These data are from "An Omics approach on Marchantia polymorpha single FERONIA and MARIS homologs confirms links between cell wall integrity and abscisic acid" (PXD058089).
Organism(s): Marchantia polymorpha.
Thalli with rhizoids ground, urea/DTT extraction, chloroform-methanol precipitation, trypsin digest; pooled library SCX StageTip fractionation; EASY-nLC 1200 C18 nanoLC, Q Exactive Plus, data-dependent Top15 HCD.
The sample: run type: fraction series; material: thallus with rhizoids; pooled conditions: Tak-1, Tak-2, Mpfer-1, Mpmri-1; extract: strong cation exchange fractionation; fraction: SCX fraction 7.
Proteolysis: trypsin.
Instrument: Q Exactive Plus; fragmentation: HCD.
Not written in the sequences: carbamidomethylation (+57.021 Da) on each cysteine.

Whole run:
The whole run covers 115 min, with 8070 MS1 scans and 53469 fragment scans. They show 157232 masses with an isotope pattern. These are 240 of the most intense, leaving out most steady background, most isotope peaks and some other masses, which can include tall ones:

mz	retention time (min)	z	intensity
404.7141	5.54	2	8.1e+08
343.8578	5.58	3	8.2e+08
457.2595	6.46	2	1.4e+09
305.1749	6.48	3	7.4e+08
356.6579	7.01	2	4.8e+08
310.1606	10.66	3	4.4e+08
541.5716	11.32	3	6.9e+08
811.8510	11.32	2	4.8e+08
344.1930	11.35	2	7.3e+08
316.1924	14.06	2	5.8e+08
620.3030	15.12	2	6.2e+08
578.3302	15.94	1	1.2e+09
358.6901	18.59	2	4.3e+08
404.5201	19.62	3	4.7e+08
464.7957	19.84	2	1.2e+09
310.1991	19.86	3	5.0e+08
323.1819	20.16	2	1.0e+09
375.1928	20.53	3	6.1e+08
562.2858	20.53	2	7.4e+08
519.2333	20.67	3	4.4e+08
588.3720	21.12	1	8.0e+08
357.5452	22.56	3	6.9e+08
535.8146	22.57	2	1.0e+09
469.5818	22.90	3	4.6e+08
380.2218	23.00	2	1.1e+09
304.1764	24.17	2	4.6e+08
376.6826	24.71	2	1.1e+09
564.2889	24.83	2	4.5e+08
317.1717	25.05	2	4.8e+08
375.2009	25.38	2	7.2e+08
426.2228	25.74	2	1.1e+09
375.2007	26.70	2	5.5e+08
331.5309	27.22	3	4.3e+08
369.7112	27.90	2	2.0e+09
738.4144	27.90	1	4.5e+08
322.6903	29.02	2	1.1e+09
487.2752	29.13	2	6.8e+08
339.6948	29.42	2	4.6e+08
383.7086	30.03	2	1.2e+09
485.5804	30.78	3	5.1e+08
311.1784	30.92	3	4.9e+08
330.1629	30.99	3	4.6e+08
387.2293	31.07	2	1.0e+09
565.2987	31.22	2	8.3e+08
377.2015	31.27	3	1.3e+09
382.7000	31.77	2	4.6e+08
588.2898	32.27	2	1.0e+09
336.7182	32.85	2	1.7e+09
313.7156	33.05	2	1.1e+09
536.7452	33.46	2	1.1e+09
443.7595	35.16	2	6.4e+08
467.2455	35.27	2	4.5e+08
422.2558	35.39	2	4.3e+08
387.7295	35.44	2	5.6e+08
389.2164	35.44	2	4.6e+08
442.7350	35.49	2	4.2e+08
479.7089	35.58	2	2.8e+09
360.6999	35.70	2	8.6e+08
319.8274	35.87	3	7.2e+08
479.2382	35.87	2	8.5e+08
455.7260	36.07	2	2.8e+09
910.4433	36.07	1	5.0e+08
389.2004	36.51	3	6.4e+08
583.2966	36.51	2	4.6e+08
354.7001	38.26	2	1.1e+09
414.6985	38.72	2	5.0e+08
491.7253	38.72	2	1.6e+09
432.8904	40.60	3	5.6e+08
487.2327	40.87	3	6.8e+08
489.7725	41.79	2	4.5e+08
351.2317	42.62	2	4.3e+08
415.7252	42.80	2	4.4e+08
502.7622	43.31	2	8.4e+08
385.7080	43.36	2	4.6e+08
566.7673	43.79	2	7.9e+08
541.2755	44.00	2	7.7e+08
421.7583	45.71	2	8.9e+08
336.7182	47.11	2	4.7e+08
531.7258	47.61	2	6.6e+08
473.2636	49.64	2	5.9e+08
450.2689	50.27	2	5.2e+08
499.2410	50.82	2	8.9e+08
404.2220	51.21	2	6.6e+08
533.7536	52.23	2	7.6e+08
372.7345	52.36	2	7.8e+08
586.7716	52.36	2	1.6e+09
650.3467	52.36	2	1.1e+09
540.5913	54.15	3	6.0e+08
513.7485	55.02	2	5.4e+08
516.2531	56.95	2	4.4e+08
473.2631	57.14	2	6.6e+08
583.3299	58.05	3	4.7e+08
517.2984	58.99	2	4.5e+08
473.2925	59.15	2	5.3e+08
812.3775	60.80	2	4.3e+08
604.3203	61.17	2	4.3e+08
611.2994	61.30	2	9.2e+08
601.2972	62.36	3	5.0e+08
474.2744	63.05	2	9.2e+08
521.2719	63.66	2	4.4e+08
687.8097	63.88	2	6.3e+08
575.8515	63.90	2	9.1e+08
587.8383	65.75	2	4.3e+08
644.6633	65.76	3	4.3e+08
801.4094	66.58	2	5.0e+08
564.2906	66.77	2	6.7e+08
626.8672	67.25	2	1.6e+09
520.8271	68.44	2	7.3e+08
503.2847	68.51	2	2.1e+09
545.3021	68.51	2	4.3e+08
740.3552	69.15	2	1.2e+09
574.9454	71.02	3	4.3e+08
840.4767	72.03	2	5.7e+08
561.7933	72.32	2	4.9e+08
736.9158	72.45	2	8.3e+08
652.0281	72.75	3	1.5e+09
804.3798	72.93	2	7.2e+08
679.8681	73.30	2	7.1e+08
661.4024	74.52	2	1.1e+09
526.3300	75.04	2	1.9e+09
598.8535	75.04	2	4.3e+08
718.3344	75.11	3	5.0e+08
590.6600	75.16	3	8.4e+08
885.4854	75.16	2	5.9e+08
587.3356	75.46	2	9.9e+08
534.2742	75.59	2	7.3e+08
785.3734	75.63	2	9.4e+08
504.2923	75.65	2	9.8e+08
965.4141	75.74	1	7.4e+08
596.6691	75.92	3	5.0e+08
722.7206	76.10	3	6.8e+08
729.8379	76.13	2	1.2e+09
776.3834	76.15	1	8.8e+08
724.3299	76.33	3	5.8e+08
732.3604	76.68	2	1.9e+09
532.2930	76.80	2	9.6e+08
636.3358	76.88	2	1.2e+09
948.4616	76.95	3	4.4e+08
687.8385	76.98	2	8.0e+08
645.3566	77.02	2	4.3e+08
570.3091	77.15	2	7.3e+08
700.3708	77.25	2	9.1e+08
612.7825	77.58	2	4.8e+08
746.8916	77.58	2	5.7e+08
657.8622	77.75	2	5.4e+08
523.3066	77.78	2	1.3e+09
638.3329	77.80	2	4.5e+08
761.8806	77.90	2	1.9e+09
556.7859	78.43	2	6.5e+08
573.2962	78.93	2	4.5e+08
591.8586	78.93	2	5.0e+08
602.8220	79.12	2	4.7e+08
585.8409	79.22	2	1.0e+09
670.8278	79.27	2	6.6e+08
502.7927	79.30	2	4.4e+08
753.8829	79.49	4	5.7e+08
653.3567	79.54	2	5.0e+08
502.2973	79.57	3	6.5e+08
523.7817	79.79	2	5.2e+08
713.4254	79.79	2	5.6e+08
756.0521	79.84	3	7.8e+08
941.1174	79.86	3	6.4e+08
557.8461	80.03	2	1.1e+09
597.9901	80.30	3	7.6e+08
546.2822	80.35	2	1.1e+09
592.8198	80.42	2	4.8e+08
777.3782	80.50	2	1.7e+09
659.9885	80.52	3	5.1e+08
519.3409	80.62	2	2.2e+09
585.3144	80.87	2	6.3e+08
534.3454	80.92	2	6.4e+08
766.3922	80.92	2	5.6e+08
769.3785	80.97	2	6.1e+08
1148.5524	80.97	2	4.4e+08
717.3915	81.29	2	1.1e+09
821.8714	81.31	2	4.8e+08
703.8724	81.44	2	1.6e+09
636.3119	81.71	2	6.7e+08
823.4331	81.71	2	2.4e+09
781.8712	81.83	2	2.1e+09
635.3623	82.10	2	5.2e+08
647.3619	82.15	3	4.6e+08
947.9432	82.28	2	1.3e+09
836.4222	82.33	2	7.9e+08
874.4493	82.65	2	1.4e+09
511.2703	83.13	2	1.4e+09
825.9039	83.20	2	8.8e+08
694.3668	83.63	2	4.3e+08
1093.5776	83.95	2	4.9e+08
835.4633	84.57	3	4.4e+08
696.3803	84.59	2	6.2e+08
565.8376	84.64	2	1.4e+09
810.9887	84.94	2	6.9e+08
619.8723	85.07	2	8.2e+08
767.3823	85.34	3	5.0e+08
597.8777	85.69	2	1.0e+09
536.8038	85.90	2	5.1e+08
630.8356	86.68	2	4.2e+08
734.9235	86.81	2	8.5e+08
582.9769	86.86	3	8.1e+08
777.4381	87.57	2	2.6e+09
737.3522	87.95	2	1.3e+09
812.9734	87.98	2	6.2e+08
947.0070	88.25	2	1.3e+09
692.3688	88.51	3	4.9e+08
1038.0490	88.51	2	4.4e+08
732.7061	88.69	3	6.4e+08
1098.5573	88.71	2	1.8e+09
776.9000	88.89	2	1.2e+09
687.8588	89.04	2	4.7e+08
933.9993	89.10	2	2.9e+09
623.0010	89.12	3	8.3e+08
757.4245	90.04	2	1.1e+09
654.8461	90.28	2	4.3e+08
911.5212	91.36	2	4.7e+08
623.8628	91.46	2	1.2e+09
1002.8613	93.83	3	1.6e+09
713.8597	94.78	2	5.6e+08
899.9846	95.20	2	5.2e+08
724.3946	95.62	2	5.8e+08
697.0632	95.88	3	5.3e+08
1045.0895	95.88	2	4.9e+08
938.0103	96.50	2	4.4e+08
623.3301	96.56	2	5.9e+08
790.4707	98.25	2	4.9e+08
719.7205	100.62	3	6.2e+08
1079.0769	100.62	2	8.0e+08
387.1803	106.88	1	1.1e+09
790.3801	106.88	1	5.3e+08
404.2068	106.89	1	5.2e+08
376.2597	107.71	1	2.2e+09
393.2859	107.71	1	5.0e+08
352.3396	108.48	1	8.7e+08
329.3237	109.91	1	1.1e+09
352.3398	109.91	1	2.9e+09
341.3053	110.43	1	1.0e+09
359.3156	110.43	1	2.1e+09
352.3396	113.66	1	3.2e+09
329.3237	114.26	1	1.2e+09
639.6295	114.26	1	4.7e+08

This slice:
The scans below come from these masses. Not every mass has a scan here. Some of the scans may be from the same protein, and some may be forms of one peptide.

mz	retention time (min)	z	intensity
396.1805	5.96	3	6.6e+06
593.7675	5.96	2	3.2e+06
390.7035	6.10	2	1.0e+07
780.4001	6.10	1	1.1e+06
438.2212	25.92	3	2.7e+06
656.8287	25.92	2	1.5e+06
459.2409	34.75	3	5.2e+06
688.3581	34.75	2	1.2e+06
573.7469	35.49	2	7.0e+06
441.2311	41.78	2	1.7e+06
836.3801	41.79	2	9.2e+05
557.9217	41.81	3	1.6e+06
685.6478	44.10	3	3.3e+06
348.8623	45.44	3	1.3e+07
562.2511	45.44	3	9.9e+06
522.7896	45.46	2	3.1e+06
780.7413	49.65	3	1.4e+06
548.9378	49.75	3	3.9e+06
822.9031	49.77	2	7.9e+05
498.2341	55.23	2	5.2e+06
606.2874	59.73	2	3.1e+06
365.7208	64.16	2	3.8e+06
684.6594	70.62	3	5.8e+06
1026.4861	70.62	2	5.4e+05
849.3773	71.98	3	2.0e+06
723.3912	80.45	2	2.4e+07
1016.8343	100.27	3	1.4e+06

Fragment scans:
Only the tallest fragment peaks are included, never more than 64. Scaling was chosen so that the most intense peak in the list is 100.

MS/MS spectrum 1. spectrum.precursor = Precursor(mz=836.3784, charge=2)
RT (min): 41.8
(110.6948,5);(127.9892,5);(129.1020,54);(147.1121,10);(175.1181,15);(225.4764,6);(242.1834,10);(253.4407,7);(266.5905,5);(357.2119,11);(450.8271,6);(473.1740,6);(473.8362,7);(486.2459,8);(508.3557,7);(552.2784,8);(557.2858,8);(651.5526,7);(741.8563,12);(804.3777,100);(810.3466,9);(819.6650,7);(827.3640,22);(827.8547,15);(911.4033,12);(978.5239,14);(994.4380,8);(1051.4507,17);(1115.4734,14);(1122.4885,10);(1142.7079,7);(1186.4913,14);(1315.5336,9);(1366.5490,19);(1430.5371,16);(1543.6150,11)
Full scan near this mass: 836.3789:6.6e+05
Plausible peptides:
* KLDEAGM[+15.9949]TEETFER: almost certain, 99%
Interpreted peaks: prec-64(2+) at 804.3777 | prec-18(2+) at 827.3640 | y12 at 1430.5371 | y1 at 175.1181 | prec-17(2+) at 827.8547 | y10 at 1186.4913 | y9 at 1115.4734 | y7 at 911.4033 | b3 at 357.2119 | y13 at 1543.6150 | b2 at 242.1834 | y10-64 at 1122.4885 | y6 at 810.3466 | y11 at 1315.5336 | b5 at 557.2858 | y8-64 at 994.4380 | y4 at 552.2784 | b4 at 486.2459

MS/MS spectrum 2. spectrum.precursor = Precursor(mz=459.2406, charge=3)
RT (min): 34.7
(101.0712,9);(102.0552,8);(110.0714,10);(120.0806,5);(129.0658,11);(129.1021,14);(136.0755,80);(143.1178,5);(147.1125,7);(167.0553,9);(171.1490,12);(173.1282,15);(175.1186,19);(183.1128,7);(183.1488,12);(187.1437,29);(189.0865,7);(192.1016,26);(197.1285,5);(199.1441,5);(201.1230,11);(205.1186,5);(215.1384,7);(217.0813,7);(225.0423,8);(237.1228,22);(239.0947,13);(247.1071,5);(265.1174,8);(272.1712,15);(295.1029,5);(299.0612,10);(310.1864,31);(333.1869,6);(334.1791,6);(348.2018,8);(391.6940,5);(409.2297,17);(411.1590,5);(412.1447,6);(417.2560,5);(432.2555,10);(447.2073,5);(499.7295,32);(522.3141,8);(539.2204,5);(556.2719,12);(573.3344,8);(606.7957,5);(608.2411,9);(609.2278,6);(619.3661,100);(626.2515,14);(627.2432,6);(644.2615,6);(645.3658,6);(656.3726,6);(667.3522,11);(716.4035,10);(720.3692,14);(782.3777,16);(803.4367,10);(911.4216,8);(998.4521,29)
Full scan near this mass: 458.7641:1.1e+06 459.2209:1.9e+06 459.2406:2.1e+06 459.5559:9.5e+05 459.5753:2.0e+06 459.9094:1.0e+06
Plausible peptides:
* QQGDQSIPIHPR: almost certain, 99%
Interpreted peaks: y5 at 619.3661 | y5(2+) at 310.1864 | y1 at 175.1186 | y3 at 409.2297 | y2 at 272.1712 | b6-18 at 626.2515 | immonium H at 110.0714 | a1 at 101.0712 | y4 at 522.3141 | int. PIH at 348.2018 | b4-17 at 412.1447 | b6 at 644.2615 | b4-18 at 411.1590 | b5-18 at 539.2204 | y3(2+) at 205.1186
Likely also present: LSANVVGTR (2+), giving b2 at 201.1230 | y3 at 333.1869 | y4 at 432.2555 | y6 at 645.3658 | y7 at 716.4035 | y8 at 803.4367

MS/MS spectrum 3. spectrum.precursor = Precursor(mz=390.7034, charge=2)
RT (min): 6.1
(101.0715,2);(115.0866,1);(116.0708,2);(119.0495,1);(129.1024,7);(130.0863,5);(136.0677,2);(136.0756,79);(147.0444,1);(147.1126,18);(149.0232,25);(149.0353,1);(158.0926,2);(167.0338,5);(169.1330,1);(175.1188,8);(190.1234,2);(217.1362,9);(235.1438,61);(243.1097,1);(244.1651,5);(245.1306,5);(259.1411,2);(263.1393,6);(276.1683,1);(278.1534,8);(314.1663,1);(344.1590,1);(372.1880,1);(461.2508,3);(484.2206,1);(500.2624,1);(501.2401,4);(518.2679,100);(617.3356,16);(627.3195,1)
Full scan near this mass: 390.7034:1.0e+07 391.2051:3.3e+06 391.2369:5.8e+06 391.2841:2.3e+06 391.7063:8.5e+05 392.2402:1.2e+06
Plausible peptides:
* YVGGQTR: highly likely, 90%
Interpreted peaks: y5 at 518.2679 | immonium Y at 136.0756 | a2 at 235.1438 | y6 at 617.3356 | y1 at 175.1188 | b2 at 263.1393 | b2-18 at 245.1306 | y5-17 at 501.2401 | y4 at 461.2508 | y2-17 at 259.1411 | y1-17 at 158.0926 | immonium Q at 101.0715 | int. GGQT at 344.1590 | y2 at 276.1683 | y5-18 at 500.2624 | int. GGQ at 243.1097

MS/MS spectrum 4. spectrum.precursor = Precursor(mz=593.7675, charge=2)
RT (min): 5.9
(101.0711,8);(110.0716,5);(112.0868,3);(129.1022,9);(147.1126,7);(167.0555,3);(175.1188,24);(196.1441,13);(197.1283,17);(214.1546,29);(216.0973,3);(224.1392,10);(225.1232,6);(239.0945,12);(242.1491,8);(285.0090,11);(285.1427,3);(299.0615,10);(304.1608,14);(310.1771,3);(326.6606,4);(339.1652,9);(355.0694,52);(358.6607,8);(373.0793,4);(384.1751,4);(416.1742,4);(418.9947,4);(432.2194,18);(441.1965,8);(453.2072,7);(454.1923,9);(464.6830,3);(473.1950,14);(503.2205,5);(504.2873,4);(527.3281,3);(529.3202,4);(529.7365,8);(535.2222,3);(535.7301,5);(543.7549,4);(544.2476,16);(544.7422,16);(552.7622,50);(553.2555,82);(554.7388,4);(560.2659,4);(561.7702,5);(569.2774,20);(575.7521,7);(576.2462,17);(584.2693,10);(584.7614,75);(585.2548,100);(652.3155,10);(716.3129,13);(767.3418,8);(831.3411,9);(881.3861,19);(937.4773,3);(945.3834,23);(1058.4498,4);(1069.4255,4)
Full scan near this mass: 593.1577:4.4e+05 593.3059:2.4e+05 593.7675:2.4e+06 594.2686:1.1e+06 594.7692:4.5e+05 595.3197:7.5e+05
Plausible peptides:
* QLNDM[+15.9949]HQER: almost certain, 99%
Interpreted peaks: prec-17(2+) at 585.2548 | prec-18(2+) at 584.7614 | a2 at 214.1546 | y1 at 175.1188 | y7 at 945.3834 | y4 at 569.2774 | y7-64 at 881.3861 | y3 at 432.2194 | y2 at 304.1608 | y7(2+) at 473.1950 | y5 at 716.3129 | y5-64 at 652.3155 | b2-18 at 224.1392 | b4-17 at 454.1923 | b3-17 at 339.1652 | y6 at 831.3411 | y8(2+) at 529.7365 | a1 at 101.0711 | y6-64 at 767.3418 | y5(2+) at 358.6607 | y7-64(2+) at 441.1965 | b2 at 242.1491 | b4-18 at 453.2072 | b2-17 at 225.1232 | prec-64(2+) at 561.7702 | immonium H at 110.0716 | y5-64(2+) at 326.6606 | y6-64(2+) at 384.1751 | y6(2+) at 416.1742 | immonium R-17 at 112.0868 | y7-17(2+) at 464.6830 | y4(2+) at 285.1427

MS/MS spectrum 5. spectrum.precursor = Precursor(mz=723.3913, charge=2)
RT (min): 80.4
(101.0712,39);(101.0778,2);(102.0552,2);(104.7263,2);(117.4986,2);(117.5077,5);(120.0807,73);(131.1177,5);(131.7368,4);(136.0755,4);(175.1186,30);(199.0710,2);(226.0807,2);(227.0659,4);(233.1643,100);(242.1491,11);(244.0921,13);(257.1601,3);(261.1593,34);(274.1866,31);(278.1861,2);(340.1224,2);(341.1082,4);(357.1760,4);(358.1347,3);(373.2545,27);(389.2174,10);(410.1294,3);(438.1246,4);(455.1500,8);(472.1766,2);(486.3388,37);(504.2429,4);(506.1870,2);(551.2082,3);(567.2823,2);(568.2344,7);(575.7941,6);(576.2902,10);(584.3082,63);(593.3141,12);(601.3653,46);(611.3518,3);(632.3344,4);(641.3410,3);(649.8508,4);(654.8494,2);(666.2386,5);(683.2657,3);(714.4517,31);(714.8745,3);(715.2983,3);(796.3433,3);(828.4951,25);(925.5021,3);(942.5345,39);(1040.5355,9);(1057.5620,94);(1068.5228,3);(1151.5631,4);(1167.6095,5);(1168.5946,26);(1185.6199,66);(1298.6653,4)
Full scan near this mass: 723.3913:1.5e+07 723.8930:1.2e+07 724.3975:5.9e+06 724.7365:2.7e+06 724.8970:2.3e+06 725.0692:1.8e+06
Plausible peptides:
* FLQDNNLDLVVR: almost certain, 99%
Interpreted peaks: a2 at 233.1643 | y9 at 1057.5620 | immonium F at 120.0807 | y10 at 1185.6199 | y10-18(2+) at 584.3082 | y5 at 601.3653 | immonium Q at 101.0712 | y8 at 942.5345 | y4 at 486.3388 | b2 at 261.1593 | y2 at 274.1866 | y6 at 714.4517 | y1 at 175.1186 | y3 at 373.2545 | y10-17 at 1168.5946 | y7 at 828.4951 | int. QD at 244.0921 | y10(2+) at 593.3141 | int. LQ at 242.1491 | b3 at 389.2174 | y9-17 at 1040.5355 | y10-18 at 1167.6095 | b4 at 504.2429 | y11(2+) at 649.8508 | int. LQD at 357.1760 | y8-17 at 925.5021 | y2-17 at 257.1601 | prec-17(2+) at 714.8745 | b6-17 at 715.2983 | y11-17(2+) at 641.3410 | int. QDN at 358.1347 | int. QDNN at 472.1766

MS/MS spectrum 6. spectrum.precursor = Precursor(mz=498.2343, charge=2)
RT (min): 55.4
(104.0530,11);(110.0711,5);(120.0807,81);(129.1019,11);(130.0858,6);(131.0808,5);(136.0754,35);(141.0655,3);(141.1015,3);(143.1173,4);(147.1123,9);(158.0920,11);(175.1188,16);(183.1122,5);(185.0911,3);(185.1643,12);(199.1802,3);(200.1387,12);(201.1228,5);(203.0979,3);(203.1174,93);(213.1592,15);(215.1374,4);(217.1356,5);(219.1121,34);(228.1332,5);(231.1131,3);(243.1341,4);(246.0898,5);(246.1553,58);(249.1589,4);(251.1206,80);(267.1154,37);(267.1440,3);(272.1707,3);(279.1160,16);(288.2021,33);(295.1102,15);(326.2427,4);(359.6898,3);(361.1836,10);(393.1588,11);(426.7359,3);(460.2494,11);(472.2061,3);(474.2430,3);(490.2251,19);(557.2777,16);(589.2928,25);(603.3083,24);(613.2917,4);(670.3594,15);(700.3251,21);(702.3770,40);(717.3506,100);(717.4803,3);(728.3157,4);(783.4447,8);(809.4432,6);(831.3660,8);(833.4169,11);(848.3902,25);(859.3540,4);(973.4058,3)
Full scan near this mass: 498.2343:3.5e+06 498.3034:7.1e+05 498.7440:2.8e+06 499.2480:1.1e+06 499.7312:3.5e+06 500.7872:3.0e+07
Plausible peptides:
* FMNLEDAR: almost certain, 99%
Interpreted peaks: y6 at 717.3506 | immonium F at 120.0807 | a2 at 251.1206 | y2 at 246.1553 | y7 at 848.3902 | y5 at 603.3083 | y6-17 at 700.3251 | y4 at 490.2251 | y1 at 175.1188 | b2 at 279.1160 | int. NL-28 at 200.1387 | immonium M at 104.0530 | b3 at 393.1588 | y1-17 at 158.0920 | y3 at 361.1836 | y7-17 at 831.3660 | int. NL at 228.1332 | int. MN at 246.0898 | int. LE-28 at 215.1374 | int. LE at 243.1341 | int. NLED at 472.2061
Likely also present: YMIEGDLR (2+), giving y2 at 288.2021 | b2 at 295.1102 | y4 at 460.2494 | y5 at 589.2928 | y6 at 702.3770 | y7 at 833.4169

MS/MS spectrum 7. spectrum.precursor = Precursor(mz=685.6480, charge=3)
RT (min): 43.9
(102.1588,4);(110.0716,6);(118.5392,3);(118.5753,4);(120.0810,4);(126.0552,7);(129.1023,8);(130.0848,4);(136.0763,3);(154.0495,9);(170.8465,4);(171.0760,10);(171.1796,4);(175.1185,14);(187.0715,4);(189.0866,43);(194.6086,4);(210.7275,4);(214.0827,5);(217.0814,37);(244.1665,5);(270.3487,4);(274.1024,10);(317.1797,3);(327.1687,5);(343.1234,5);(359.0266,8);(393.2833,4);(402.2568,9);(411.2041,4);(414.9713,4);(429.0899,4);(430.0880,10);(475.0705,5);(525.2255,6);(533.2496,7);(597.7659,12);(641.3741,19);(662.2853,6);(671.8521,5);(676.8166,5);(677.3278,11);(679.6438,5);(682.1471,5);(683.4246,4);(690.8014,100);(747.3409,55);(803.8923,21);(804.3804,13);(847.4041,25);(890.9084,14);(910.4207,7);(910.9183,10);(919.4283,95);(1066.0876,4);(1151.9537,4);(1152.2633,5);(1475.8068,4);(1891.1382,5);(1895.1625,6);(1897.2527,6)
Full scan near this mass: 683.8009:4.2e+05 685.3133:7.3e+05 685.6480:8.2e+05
Plausible peptides:
* SEGSSLLGEESSSSAEDARR via the M+1 peak: almost certain, 99%
Interpreted peaks: y13(2+) at 690.8014 | y18(2+) at 919.4283 | y14(2+) at 747.3409 | a2 at 189.0866 | b2 at 217.0814 | y16(2+) at 847.4041 | y15(2+) at 803.8923 | y17(2+) at 890.9084 | y1 at 175.1185 | y7 at 804.3804 | y11(2+) at 597.7659 | y18-17(2+) at 910.9183 | b3 at 274.1024 | y3 at 402.2568 | y18-18(2+) at 910.4207 | y10(2+) at 533.2496 | y12(2+) at 662.2853 | prec-17(3+) at 679.6438 | b4-18 at 343.1234 | int. EG at 187.0715

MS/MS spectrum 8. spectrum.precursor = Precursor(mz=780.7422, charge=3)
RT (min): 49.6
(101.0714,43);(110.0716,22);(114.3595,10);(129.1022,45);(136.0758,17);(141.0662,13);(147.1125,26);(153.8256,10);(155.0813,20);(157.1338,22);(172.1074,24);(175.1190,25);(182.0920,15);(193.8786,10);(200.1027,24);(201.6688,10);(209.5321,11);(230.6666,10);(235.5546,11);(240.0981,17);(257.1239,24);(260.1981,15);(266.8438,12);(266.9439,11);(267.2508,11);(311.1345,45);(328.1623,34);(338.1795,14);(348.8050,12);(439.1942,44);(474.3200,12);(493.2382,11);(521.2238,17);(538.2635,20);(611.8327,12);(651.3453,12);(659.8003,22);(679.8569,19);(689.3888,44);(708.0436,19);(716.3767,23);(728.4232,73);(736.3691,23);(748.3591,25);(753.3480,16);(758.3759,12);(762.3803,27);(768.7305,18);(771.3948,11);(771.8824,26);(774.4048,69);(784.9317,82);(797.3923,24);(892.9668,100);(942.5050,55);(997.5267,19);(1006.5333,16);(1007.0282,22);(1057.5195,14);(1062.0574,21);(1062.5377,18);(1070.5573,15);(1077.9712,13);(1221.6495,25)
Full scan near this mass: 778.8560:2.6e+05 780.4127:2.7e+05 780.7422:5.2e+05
Plausible peptides:
* QAQQVSEPLHHEQVPVSGQLK via the M+1 peak: almost certain, 99%
Interpreted peaks: y16(2+) at 892.9668 | y14(2+) at 784.9317 | y7 at 728.4232 | prec-18(3+) at 774.4048 | y17(2+) at 942.5050 | b3-17 at 311.1345 | y1-18 at 129.1022 | b4-17 at 439.1942 | a1 at 101.0714 | b3 at 328.1623 | y1 at 147.1125 | y11 at 1221.6495 | b13-17(2+) at 748.3591 | b14-18(2+) at 797.3923 | b2 at 200.1027 | int. QQ at 257.1239 | a2 at 172.1074 | y18(2+) isotope at 1007.0282 | immonium H at 110.0716 | y19-17(2+) at 1062.0574 | b5-17 at 538.2635 | y18-18(2+) at 997.5267 | y12(2+) at 679.8569 | b7-18 at 753.3480 | y18(2+) at 1006.5333 | y2 at 260.1981 | b2-18 at 182.0920 | y19(2+) at 1070.5573

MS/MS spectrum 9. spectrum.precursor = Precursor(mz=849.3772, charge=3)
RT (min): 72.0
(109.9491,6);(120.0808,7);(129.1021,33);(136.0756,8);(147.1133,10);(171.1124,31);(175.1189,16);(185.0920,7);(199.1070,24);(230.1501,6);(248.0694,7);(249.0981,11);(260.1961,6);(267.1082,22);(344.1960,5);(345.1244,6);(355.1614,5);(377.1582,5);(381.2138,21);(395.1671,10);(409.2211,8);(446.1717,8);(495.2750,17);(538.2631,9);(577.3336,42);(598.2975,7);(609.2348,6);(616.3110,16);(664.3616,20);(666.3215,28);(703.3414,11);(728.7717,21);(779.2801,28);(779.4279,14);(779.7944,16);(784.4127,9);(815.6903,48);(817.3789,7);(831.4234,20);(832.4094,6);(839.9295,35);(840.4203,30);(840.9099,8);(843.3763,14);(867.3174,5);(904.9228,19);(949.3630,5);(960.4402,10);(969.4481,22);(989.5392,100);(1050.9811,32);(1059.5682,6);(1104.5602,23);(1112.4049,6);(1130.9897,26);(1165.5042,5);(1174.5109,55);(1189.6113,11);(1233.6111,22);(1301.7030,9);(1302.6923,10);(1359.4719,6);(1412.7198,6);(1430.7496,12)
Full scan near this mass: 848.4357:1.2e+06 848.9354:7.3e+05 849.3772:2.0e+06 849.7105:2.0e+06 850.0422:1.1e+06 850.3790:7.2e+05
Plausible peptides:
* TPSCYEEGCTKEDPLLQESFR: almost certain, 99%
Interpreted peaks: y8 at 989.5392 | y19(2+) at 1174.5109 | y20(3+) at 815.6903 | y17(2+) at 1050.9811 | a2 at 171.1124 | y5 at 666.3215 | y18(2+) at 1130.9897 | b2 at 199.1070 | y9 at 1104.5602 | y16(2+) at 969.4481 | y10 at 1233.6111 | y15(2+) at 904.9228 | y8(2+) at 495.2750 | y1 at 175.1189 | prec-18(3+) at 843.3763 | y16-18(2+) at 960.4402 | y4 at 538.2631 | y3 at 409.2211 | b4 at 446.1717 | immonium Y at 136.0756 | int. SC at 248.0694 | int. PS at 185.0920 | immonium F at 120.0808 | int. TK at 230.1501 | int. PSC at 345.1244 | b5 at 609.2348 | y19-18(2+) at 1165.5042 | b7 at 867.3174

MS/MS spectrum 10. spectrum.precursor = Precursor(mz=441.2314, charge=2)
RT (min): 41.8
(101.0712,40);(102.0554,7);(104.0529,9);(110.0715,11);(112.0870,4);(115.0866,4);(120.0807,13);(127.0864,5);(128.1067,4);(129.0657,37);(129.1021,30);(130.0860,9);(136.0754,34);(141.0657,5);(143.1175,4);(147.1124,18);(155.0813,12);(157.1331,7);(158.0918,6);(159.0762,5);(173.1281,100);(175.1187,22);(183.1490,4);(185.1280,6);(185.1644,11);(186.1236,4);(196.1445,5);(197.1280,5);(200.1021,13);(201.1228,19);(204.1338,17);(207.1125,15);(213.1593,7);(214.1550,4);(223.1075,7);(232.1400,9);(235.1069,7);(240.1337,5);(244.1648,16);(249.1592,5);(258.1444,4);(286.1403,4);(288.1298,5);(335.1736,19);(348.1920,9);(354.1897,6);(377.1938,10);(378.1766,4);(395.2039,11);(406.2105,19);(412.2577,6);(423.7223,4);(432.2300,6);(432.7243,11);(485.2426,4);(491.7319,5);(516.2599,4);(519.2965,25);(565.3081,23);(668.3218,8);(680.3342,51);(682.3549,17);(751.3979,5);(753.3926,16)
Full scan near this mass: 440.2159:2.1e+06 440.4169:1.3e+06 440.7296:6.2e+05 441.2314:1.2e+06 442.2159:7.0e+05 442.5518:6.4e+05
Plausible peptides:
* GAAYLAMGK: almost certain, 99%
Interpreted peaks: a2 at 101.0712 | b2 at 129.0657 | immonium Y at 136.0754 | y1-18 at 129.1021 | y5 at 519.2965 | y4 at 406.2105 | y3 at 335.1736 | y1 at 147.1124 | y6 at 682.3549 | y2 at 204.1338 | y7 at 753.3926 | b3 at 200.1021 | y1-17 at 130.0860 | immonium M at 104.0529 | int. AYL at 348.1920 | y2-18 at 186.1236

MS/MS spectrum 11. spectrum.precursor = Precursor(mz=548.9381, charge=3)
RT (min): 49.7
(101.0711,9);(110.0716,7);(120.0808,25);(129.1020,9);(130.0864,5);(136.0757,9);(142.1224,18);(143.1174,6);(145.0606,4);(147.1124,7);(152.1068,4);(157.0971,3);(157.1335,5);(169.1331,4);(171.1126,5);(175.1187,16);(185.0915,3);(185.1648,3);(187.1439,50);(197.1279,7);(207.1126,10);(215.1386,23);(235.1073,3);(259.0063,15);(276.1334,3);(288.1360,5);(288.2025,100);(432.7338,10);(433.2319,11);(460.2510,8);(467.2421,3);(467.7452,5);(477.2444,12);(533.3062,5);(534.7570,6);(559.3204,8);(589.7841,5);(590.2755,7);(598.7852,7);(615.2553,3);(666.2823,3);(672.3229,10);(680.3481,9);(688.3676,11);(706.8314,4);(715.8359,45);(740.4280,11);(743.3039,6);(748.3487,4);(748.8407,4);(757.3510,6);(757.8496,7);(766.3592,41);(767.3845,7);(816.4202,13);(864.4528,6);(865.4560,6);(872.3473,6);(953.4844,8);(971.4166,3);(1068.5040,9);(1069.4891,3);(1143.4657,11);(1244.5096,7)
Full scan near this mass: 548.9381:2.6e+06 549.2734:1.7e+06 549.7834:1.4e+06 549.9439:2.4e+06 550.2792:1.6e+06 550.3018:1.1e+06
Plausible peptides:
* ITSFQDHQEVGDIR: almost certain, 99%
Interpreted peaks: y2 at 288.2025 | a2 at 187.1439 | y12(2+) at 715.8359 | y13(2+) at 766.3592 | immonium F at 120.0808 | b2 at 215.1386 | y1 at 175.1187 | y7 at 816.4202 | y8(2+) at 477.2444 | y6 at 688.3676 | y11(2+) at 672.3229 | int. SF-28 at 207.1126 | y9 at 1068.5040 | immonium Q at 101.0711 | int. VG-28 at 129.1020 | y5 at 559.3204 | y4 at 460.2510 | y8 at 953.4844 | b2-18 at 197.1279 | immonium H at 110.0716 | y10-17(2+) at 590.2755 | y13-17(2+) at 757.8496 | y10(2+) at 598.7852 | y13-18(2+) at 757.3510 | y9(2+) at 534.7570 | y10-18(2+) at 589.7841 | y12-18(2+) at 706.8314 | int. FQ at 276.1334 | int. SF at 235.1073 | int. VG at 157.0971

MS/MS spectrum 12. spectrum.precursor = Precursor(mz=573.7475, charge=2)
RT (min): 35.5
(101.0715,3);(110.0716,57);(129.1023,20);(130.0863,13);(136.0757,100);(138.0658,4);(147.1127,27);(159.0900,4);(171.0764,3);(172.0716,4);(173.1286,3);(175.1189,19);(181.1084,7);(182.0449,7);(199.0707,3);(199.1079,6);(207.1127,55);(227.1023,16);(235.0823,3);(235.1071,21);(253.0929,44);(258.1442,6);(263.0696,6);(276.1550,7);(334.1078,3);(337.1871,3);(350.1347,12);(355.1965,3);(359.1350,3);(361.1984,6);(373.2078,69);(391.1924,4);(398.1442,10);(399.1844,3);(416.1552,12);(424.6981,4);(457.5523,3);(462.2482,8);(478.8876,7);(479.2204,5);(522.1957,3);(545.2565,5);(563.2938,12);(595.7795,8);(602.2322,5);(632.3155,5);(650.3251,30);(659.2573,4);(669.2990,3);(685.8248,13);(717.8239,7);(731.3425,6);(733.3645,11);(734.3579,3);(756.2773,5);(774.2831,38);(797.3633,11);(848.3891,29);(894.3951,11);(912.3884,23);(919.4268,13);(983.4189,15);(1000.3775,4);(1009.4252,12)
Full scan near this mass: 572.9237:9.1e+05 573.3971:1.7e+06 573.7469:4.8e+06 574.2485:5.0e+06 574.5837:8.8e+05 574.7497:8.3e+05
Plausible peptides:
* HDYWGDPEK: almost certain, 99%
Interpreted peaks: immonium Y at 136.0757 | y3 at 373.2078 | immonium H at 110.0716 | b2 at 253.0929 | b6 at 774.2831 | y1 at 147.1127 | y1-18 at 129.1023 | int. PE at 227.1023 | y1-17 at 130.0863 | b3 at 416.1552 | y8 at 1009.4252 | y7 at 894.3951 | b3-18 at 398.1442 | y2 at 276.1550 | int. PE-28 at 199.1079 | y2-18 at 258.1442 | y5 at 545.2565 | b4 at 602.2322 | b6-18 at 756.2773 | immonium W at 159.0900 | b8 at 1000.3775 | b5 at 659.2573 | int. WGD at 359.1350 | int. DYWG at 522.1957 | y3-18 at 355.1965 | b2-18 at 235.0823

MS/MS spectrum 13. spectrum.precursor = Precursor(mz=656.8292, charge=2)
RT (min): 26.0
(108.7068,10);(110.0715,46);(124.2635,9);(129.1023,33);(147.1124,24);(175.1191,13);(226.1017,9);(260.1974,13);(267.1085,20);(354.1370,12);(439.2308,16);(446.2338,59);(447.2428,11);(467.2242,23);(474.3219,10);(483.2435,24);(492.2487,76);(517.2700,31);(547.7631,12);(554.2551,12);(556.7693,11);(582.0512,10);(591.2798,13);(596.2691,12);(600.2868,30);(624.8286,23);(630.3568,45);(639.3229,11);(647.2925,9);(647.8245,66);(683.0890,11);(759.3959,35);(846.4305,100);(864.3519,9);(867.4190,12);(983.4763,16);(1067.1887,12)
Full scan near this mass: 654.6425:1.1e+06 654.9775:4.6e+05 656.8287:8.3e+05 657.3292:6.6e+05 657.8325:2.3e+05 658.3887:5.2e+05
Plausible peptides:
* LSEHSELAPSSR: almost certain, 99%
Interpreted peaks: y8 at 846.4305 | y9(2+) at 492.2487 | prec-18(2+) at 647.8245 | y4 at 446.2338 | immonium H at 110.0715 | y6 at 630.3568 | y7 at 759.3959 | y5 at 517.2700 | y11(2+) at 600.2868 | y9-18(2+) at 483.2435 | b4 at 467.2242 | int. EH at 267.1085 | a4 at 439.2308 | y1 at 175.1191 | y11-18(2+) at 591.2798 | y10-18(2+) at 547.7631 | b8 at 867.4190 | b5 at 554.2551 | y10(2+) at 556.7693

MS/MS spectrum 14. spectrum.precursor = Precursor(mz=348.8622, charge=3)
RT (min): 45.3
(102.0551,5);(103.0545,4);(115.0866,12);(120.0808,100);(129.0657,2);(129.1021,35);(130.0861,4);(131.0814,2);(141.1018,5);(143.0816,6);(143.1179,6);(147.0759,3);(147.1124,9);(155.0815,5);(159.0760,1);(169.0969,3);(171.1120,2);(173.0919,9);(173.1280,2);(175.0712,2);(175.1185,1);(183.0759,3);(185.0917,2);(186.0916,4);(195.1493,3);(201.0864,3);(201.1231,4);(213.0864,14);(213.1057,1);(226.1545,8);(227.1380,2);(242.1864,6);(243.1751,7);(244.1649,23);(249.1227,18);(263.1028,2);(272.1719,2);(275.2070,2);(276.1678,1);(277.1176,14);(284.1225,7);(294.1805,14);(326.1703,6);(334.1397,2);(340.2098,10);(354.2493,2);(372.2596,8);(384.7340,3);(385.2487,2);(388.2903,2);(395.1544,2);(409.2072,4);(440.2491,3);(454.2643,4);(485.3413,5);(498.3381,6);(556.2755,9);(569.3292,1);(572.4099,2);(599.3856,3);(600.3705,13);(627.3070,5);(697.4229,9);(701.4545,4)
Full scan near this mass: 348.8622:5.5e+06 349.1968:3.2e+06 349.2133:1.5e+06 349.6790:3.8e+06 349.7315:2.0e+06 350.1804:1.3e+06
Plausible peptides:
* FEAPDLKPK: almost certain, 99%
Interpreted peaks: immonium F at 120.0808 | y1-18 at 129.1021 | y2 at 244.1649 | a2 at 249.1227 | int. PD at 213.0864 | b2 at 277.1176 | y5 at 600.3705 | y6-18(2+) at 340.2098 | int. EA-28 at 173.0919 | y6 at 697.4229 | y1 at 147.1124 | y2-18 at 226.1545 | y3 at 372.2596 | y4(2+) at 243.1751 | int. APD at 284.1225 | int. LK at 242.1864 | int. PDL at 326.1703 | y4 at 485.3413 | int. AP-28 at 141.1018 | immonium E at 102.0551 | int. PDLK at 454.2643 | y1-17 at 130.0861 | y7(2+) at 384.7340 | y8-18(2+) at 440.2491 | int. EA at 201.0864 | int. EA-18 at 183.0759 | int. AP at 169.0969 | int. PD-28 at 185.0917 | y3-18 at 354.2493 | y2-17 at 227.1380

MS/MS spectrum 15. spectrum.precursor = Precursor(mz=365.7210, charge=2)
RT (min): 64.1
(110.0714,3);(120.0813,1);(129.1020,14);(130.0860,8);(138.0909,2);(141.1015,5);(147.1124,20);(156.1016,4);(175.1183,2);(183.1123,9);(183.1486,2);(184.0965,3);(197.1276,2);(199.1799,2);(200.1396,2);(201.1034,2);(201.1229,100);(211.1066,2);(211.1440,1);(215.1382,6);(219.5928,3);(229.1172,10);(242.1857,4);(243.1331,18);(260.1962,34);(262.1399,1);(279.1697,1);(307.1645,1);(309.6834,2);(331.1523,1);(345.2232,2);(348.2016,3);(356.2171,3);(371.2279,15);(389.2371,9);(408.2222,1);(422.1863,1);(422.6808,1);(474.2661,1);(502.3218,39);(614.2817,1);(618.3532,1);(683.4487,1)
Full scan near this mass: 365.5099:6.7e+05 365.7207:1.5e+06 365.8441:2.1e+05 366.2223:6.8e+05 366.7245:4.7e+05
Plausible peptides: no peptide assigned

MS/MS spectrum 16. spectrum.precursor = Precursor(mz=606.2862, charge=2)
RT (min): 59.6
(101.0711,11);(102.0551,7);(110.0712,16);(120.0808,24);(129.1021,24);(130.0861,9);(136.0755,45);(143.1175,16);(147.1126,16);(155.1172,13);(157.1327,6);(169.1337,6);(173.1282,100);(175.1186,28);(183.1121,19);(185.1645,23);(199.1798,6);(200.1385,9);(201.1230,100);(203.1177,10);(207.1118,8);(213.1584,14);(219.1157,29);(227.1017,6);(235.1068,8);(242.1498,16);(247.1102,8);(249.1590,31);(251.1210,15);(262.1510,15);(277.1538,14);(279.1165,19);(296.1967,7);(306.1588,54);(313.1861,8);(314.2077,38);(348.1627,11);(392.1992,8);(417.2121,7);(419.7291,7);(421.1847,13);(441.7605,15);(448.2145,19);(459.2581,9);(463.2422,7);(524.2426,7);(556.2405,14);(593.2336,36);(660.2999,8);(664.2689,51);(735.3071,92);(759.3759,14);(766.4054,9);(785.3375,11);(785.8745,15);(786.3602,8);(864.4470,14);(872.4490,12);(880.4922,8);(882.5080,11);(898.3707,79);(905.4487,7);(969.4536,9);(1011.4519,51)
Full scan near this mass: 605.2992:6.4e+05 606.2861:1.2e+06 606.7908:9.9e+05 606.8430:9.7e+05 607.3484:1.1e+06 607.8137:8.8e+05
Plausible peptides:
* SILYAAGDDMR: highly likely, 90%
Interpreted peaks: b2 at 201.1230 | a2 at 173.1282 | y7 at 735.3071 | y8 at 898.3707 | y2 at 306.1588 | y6 at 664.2689 | y9 at 1011.4519 | immonium Y at 136.0755 | b3 at 314.2077 | y5 at 593.2336 | int. LY-28 at 249.1590 | y1 at 175.1186 | b2-18 at 183.1121 | int. LY at 277.1538 | y3 at 421.1847 | b4-18 at 459.2581 | int. YA-28 at 207.1118 | int. YA at 235.1068 | b3-18 at 296.1967

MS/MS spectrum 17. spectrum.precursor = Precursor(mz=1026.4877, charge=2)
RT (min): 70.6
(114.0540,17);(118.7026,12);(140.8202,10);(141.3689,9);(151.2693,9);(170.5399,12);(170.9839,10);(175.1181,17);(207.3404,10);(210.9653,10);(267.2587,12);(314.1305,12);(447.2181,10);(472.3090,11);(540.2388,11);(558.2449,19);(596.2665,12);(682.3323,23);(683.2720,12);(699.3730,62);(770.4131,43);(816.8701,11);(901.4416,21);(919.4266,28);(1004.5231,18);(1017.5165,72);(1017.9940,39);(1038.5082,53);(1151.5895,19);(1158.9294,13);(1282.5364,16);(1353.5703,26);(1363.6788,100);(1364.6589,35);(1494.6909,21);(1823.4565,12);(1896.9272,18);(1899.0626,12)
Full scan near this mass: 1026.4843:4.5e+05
Plausible peptides:
* VDSQQMPDIHMAPGELQR: almost certain, 99%
Interpreted peaks: y12 at 1363.6788 | y6 at 699.3730 | y9 at 1038.5082 | y7 at 770.4131 | y16(2+) at 919.4266 | b12 at 1353.5703 | y12(2+) at 682.3323 | y13 at 1494.6909 | y8 at 901.4416 | b5 at 558.2449 | y10 at 1151.5895 | y1 at 175.1181 | b11 at 1282.5364 | b5-18 at 540.2388

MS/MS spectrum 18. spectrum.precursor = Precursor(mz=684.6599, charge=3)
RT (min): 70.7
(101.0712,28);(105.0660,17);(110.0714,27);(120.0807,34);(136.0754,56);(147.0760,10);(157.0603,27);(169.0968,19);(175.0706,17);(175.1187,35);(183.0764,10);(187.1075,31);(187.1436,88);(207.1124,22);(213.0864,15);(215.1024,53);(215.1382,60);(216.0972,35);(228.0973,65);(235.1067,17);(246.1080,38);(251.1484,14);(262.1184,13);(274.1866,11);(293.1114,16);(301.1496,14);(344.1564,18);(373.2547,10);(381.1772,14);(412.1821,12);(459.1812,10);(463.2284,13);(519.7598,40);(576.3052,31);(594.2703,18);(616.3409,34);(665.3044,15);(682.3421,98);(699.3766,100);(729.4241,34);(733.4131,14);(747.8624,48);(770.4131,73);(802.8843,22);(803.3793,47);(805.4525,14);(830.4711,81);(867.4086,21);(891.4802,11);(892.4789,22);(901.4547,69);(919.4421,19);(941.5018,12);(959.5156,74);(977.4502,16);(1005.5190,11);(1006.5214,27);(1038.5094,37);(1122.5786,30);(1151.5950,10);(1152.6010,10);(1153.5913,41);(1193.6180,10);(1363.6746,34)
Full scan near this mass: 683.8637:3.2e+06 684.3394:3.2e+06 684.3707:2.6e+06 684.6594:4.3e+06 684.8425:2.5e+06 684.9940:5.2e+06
Same neutral mass as scan 17, at another charge and at about the same time. Recurring here: scan 17's y6, y7, y8, y9, y10, y12, y12(2+) and y16(2+).
Plausible peptides:
* VDSQQMPDIHMAPGELQR: almost certain, 99%
Interpreted peaks: y6 at 699.3766 | y12(2+) at 682.3421 | y7 at 770.4131 | y8 at 901.4547 | b2 at 215.1024 | y13(2+) at 747.8624 | y14-17(2+) at 803.3793 | y9(2+) at 519.7598 | y9 at 1038.5094 | y1 at 175.1187 | int. SQ at 216.0972 | y12 at 1363.6746 | a2 at 187.1075 | y10(2+) at 576.3052 | immonium Q at 101.0712 | immonium H at 110.0714 | y14-18(2+) at 802.8843 | y15-17(2+) at 867.4086 | int. AP at 169.0968 | y16(2+) at 919.4421 | int. PDIHM at 594.2703 | int. SQQ at 344.1564 | int. PDIHMA at 665.3044 | int. PD at 213.0864 | int. IH at 251.1484 | int. PDIH at 463.2284 | b4-18 at 412.1821 | y10 isotope at 1152.6010 | int. DSQQ at 459.1812 | y10 at 1151.5950

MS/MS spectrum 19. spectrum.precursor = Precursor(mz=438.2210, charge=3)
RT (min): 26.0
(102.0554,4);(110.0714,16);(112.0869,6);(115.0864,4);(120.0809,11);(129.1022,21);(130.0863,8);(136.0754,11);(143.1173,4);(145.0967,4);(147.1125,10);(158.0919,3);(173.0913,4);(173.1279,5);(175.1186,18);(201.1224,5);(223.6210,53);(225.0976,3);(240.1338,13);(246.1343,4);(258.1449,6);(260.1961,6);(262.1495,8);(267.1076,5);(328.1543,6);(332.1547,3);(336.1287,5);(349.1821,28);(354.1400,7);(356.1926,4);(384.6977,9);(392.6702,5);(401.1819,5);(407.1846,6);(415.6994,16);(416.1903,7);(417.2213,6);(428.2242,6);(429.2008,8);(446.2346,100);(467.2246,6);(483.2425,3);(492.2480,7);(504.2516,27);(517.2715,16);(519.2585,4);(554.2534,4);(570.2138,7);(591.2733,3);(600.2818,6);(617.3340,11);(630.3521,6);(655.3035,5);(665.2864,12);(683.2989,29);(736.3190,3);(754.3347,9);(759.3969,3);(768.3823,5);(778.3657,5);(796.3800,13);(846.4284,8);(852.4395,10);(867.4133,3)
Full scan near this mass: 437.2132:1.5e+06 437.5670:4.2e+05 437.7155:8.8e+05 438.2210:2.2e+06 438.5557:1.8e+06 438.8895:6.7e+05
The same neutral mass as scan 13, in a different charge state and at about the same time. The peaks in common include that scan's y1, y4, y5, y6, y7, y8, y9(2+) and y11(2+).
Plausible peptides:
* LSEHSELAPSSR: almost certain, 99%
Interpreted peaks: y4 at 446.2346 | y4(2+) at 223.6210 | b6 at 683.2989 | y3 at 349.1821 | y1 at 175.1186 | y5 at 517.2715 | immonium H at 110.0714 | b7 at 796.3800 | b6-18 at 665.2864 | y8 at 846.4284 | y2 at 262.1495 | int. SEH at 354.1400 | y9(2+) at 492.2480 | b4 at 467.2246 | y4-18 at 428.2242 | immonium R-17 at 112.0869 | y11(2+) at 600.2818 | y6 at 630.3521 | a2 at 173.1279 | a6 at 655.3035 | b2 at 201.1224 | b7-18 at 778.3657 | int. SEH-18 at 336.1287 | int. EH at 267.1076 | a7 at 768.3823 | b5 at 554.2534 | immonium E at 102.0554 | y1-17 at 158.0919 | y3-17 at 332.1547 | y11-18(2+) at 591.2733 | b8 at 867.4133 | y7 at 759.3969 | int. HS at 225.0976 | y9-18(2+) at 483.2425
Likely also present: GSLLSGGQR (2+), giving b3 at 258.1449 | y4 at 417.2213 | y5 at 504.2516 | y6 at 617.3340

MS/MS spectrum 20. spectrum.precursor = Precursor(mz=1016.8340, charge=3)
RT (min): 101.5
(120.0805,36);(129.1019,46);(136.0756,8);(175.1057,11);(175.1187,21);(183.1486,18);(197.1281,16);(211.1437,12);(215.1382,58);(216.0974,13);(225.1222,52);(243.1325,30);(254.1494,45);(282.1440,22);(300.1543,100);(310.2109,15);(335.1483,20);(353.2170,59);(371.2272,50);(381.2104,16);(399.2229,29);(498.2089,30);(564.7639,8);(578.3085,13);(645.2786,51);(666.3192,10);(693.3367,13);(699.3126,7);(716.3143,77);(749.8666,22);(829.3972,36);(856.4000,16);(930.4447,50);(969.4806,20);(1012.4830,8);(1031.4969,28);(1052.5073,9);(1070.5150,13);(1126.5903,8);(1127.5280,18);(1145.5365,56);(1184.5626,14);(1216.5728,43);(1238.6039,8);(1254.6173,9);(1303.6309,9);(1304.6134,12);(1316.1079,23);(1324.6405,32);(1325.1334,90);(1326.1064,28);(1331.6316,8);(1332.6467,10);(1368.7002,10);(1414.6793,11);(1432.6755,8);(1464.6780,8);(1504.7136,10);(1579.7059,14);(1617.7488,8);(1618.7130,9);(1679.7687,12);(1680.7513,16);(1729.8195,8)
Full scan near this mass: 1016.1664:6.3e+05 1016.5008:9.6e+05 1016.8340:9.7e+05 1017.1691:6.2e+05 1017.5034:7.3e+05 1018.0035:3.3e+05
Plausible peptides: unidentified

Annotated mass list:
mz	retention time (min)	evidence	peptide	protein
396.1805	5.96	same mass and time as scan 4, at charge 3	QLNDM[+15.9949]HQER	S1 motif domain-containing protein (A0A176VSC3)
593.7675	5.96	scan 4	QLNDM[+15.9949]HQER	S1 motif domain-containing protein (A0A176VSC3)
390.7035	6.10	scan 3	YVGGQTR	PRAF
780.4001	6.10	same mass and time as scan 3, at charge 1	YVGGQTR	PRAF
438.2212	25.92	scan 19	LSEHSELAPSSR	PRAF
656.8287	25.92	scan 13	LSEHSELAPSSR	PRAF
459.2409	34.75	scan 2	QQGDQSIPIHPR	PRAF
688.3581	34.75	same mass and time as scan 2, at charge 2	QQGDQSIPIHPR	PRAF
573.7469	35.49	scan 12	HDYWGDPEK	S1 motif domain-containing protein (A0A176VSC3)
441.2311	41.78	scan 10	GAAYLAMGK	Serine/threonine-protein phosphatase 5 (A0A176VES9)
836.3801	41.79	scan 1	KLDEAGM[+15.9949]TEETFER	PRAF
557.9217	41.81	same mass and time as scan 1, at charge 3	KLDEAGM[+15.9949]TEETFER	PRAF
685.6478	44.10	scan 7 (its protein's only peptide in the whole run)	SEGSSLLGEESSSSAEDARR via the M+1 peak	Uncharacterized protein (A0A176VX21) (rests on one peptide)
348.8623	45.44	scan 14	FEAPDLKPK	Serine/threonine-protein phosphatase 5 (A0A176VES9)
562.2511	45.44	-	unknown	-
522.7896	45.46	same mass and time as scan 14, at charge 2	FEAPDLKPK	Serine/threonine-protein phosphatase 5 (A0A176VES9)
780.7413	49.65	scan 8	QAQQVSEPLHHEQVPVSGQLK via the M+1 peak	PRAF
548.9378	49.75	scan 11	ITSFQDHQEVGDIR	PRAF
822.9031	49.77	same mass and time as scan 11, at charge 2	ITSFQDHQEVGDIR	PRAF
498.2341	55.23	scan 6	FMNLEDAR	S1 motif domain-containing protein (A0A176VSC3)
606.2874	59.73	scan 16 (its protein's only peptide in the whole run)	SILYAAGDDMR	Uncharacterized protein (A0A176VGE5) (rests on one peptide)
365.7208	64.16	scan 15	unknown	-
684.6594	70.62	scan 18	VDSQQMPDIHMAPGELQR	PRAF
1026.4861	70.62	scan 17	VDSQQMPDIHMAPGELQR	PRAF
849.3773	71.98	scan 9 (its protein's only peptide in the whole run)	TPSCYEEGCTKEDPLLQESFR	Macrophage erythroblast attacher (A0A176W0V9) (rests on one peptide)
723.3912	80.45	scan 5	FLQDNNLDLVVR	Serine/threonine-protein phosphatase 5 (A0A176VES9)
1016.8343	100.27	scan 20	unknown	-

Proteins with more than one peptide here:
- Scans 1, 2, 3, 8, 11, 13, 17, 18 and 19: 7 peptides of RAF-like serine/threonine-protein kinase PRAF (PRAF, A0A2R6XIK6). These scans cover residues 188-194, 500-529, 725-745, 777-790, 826-837 and 1305-1318 of its 1680 residues.
- Scans 4, 6 and 12: 3 peptides of S1 motif domain-containing protein (AXG93_2997s1190, A0A176VSC3). These scans cover residues 518-525, 558-566 and 614-622 of its 740 residues.
- Scans 5, 10 and 14: 3 peptides of Serine/threonine-protein phosphatase 5 (AXG93_1040s1220, A0A176VES9). These scans cover residues 91-99, 399-410 and 449-457 of its 483 residues.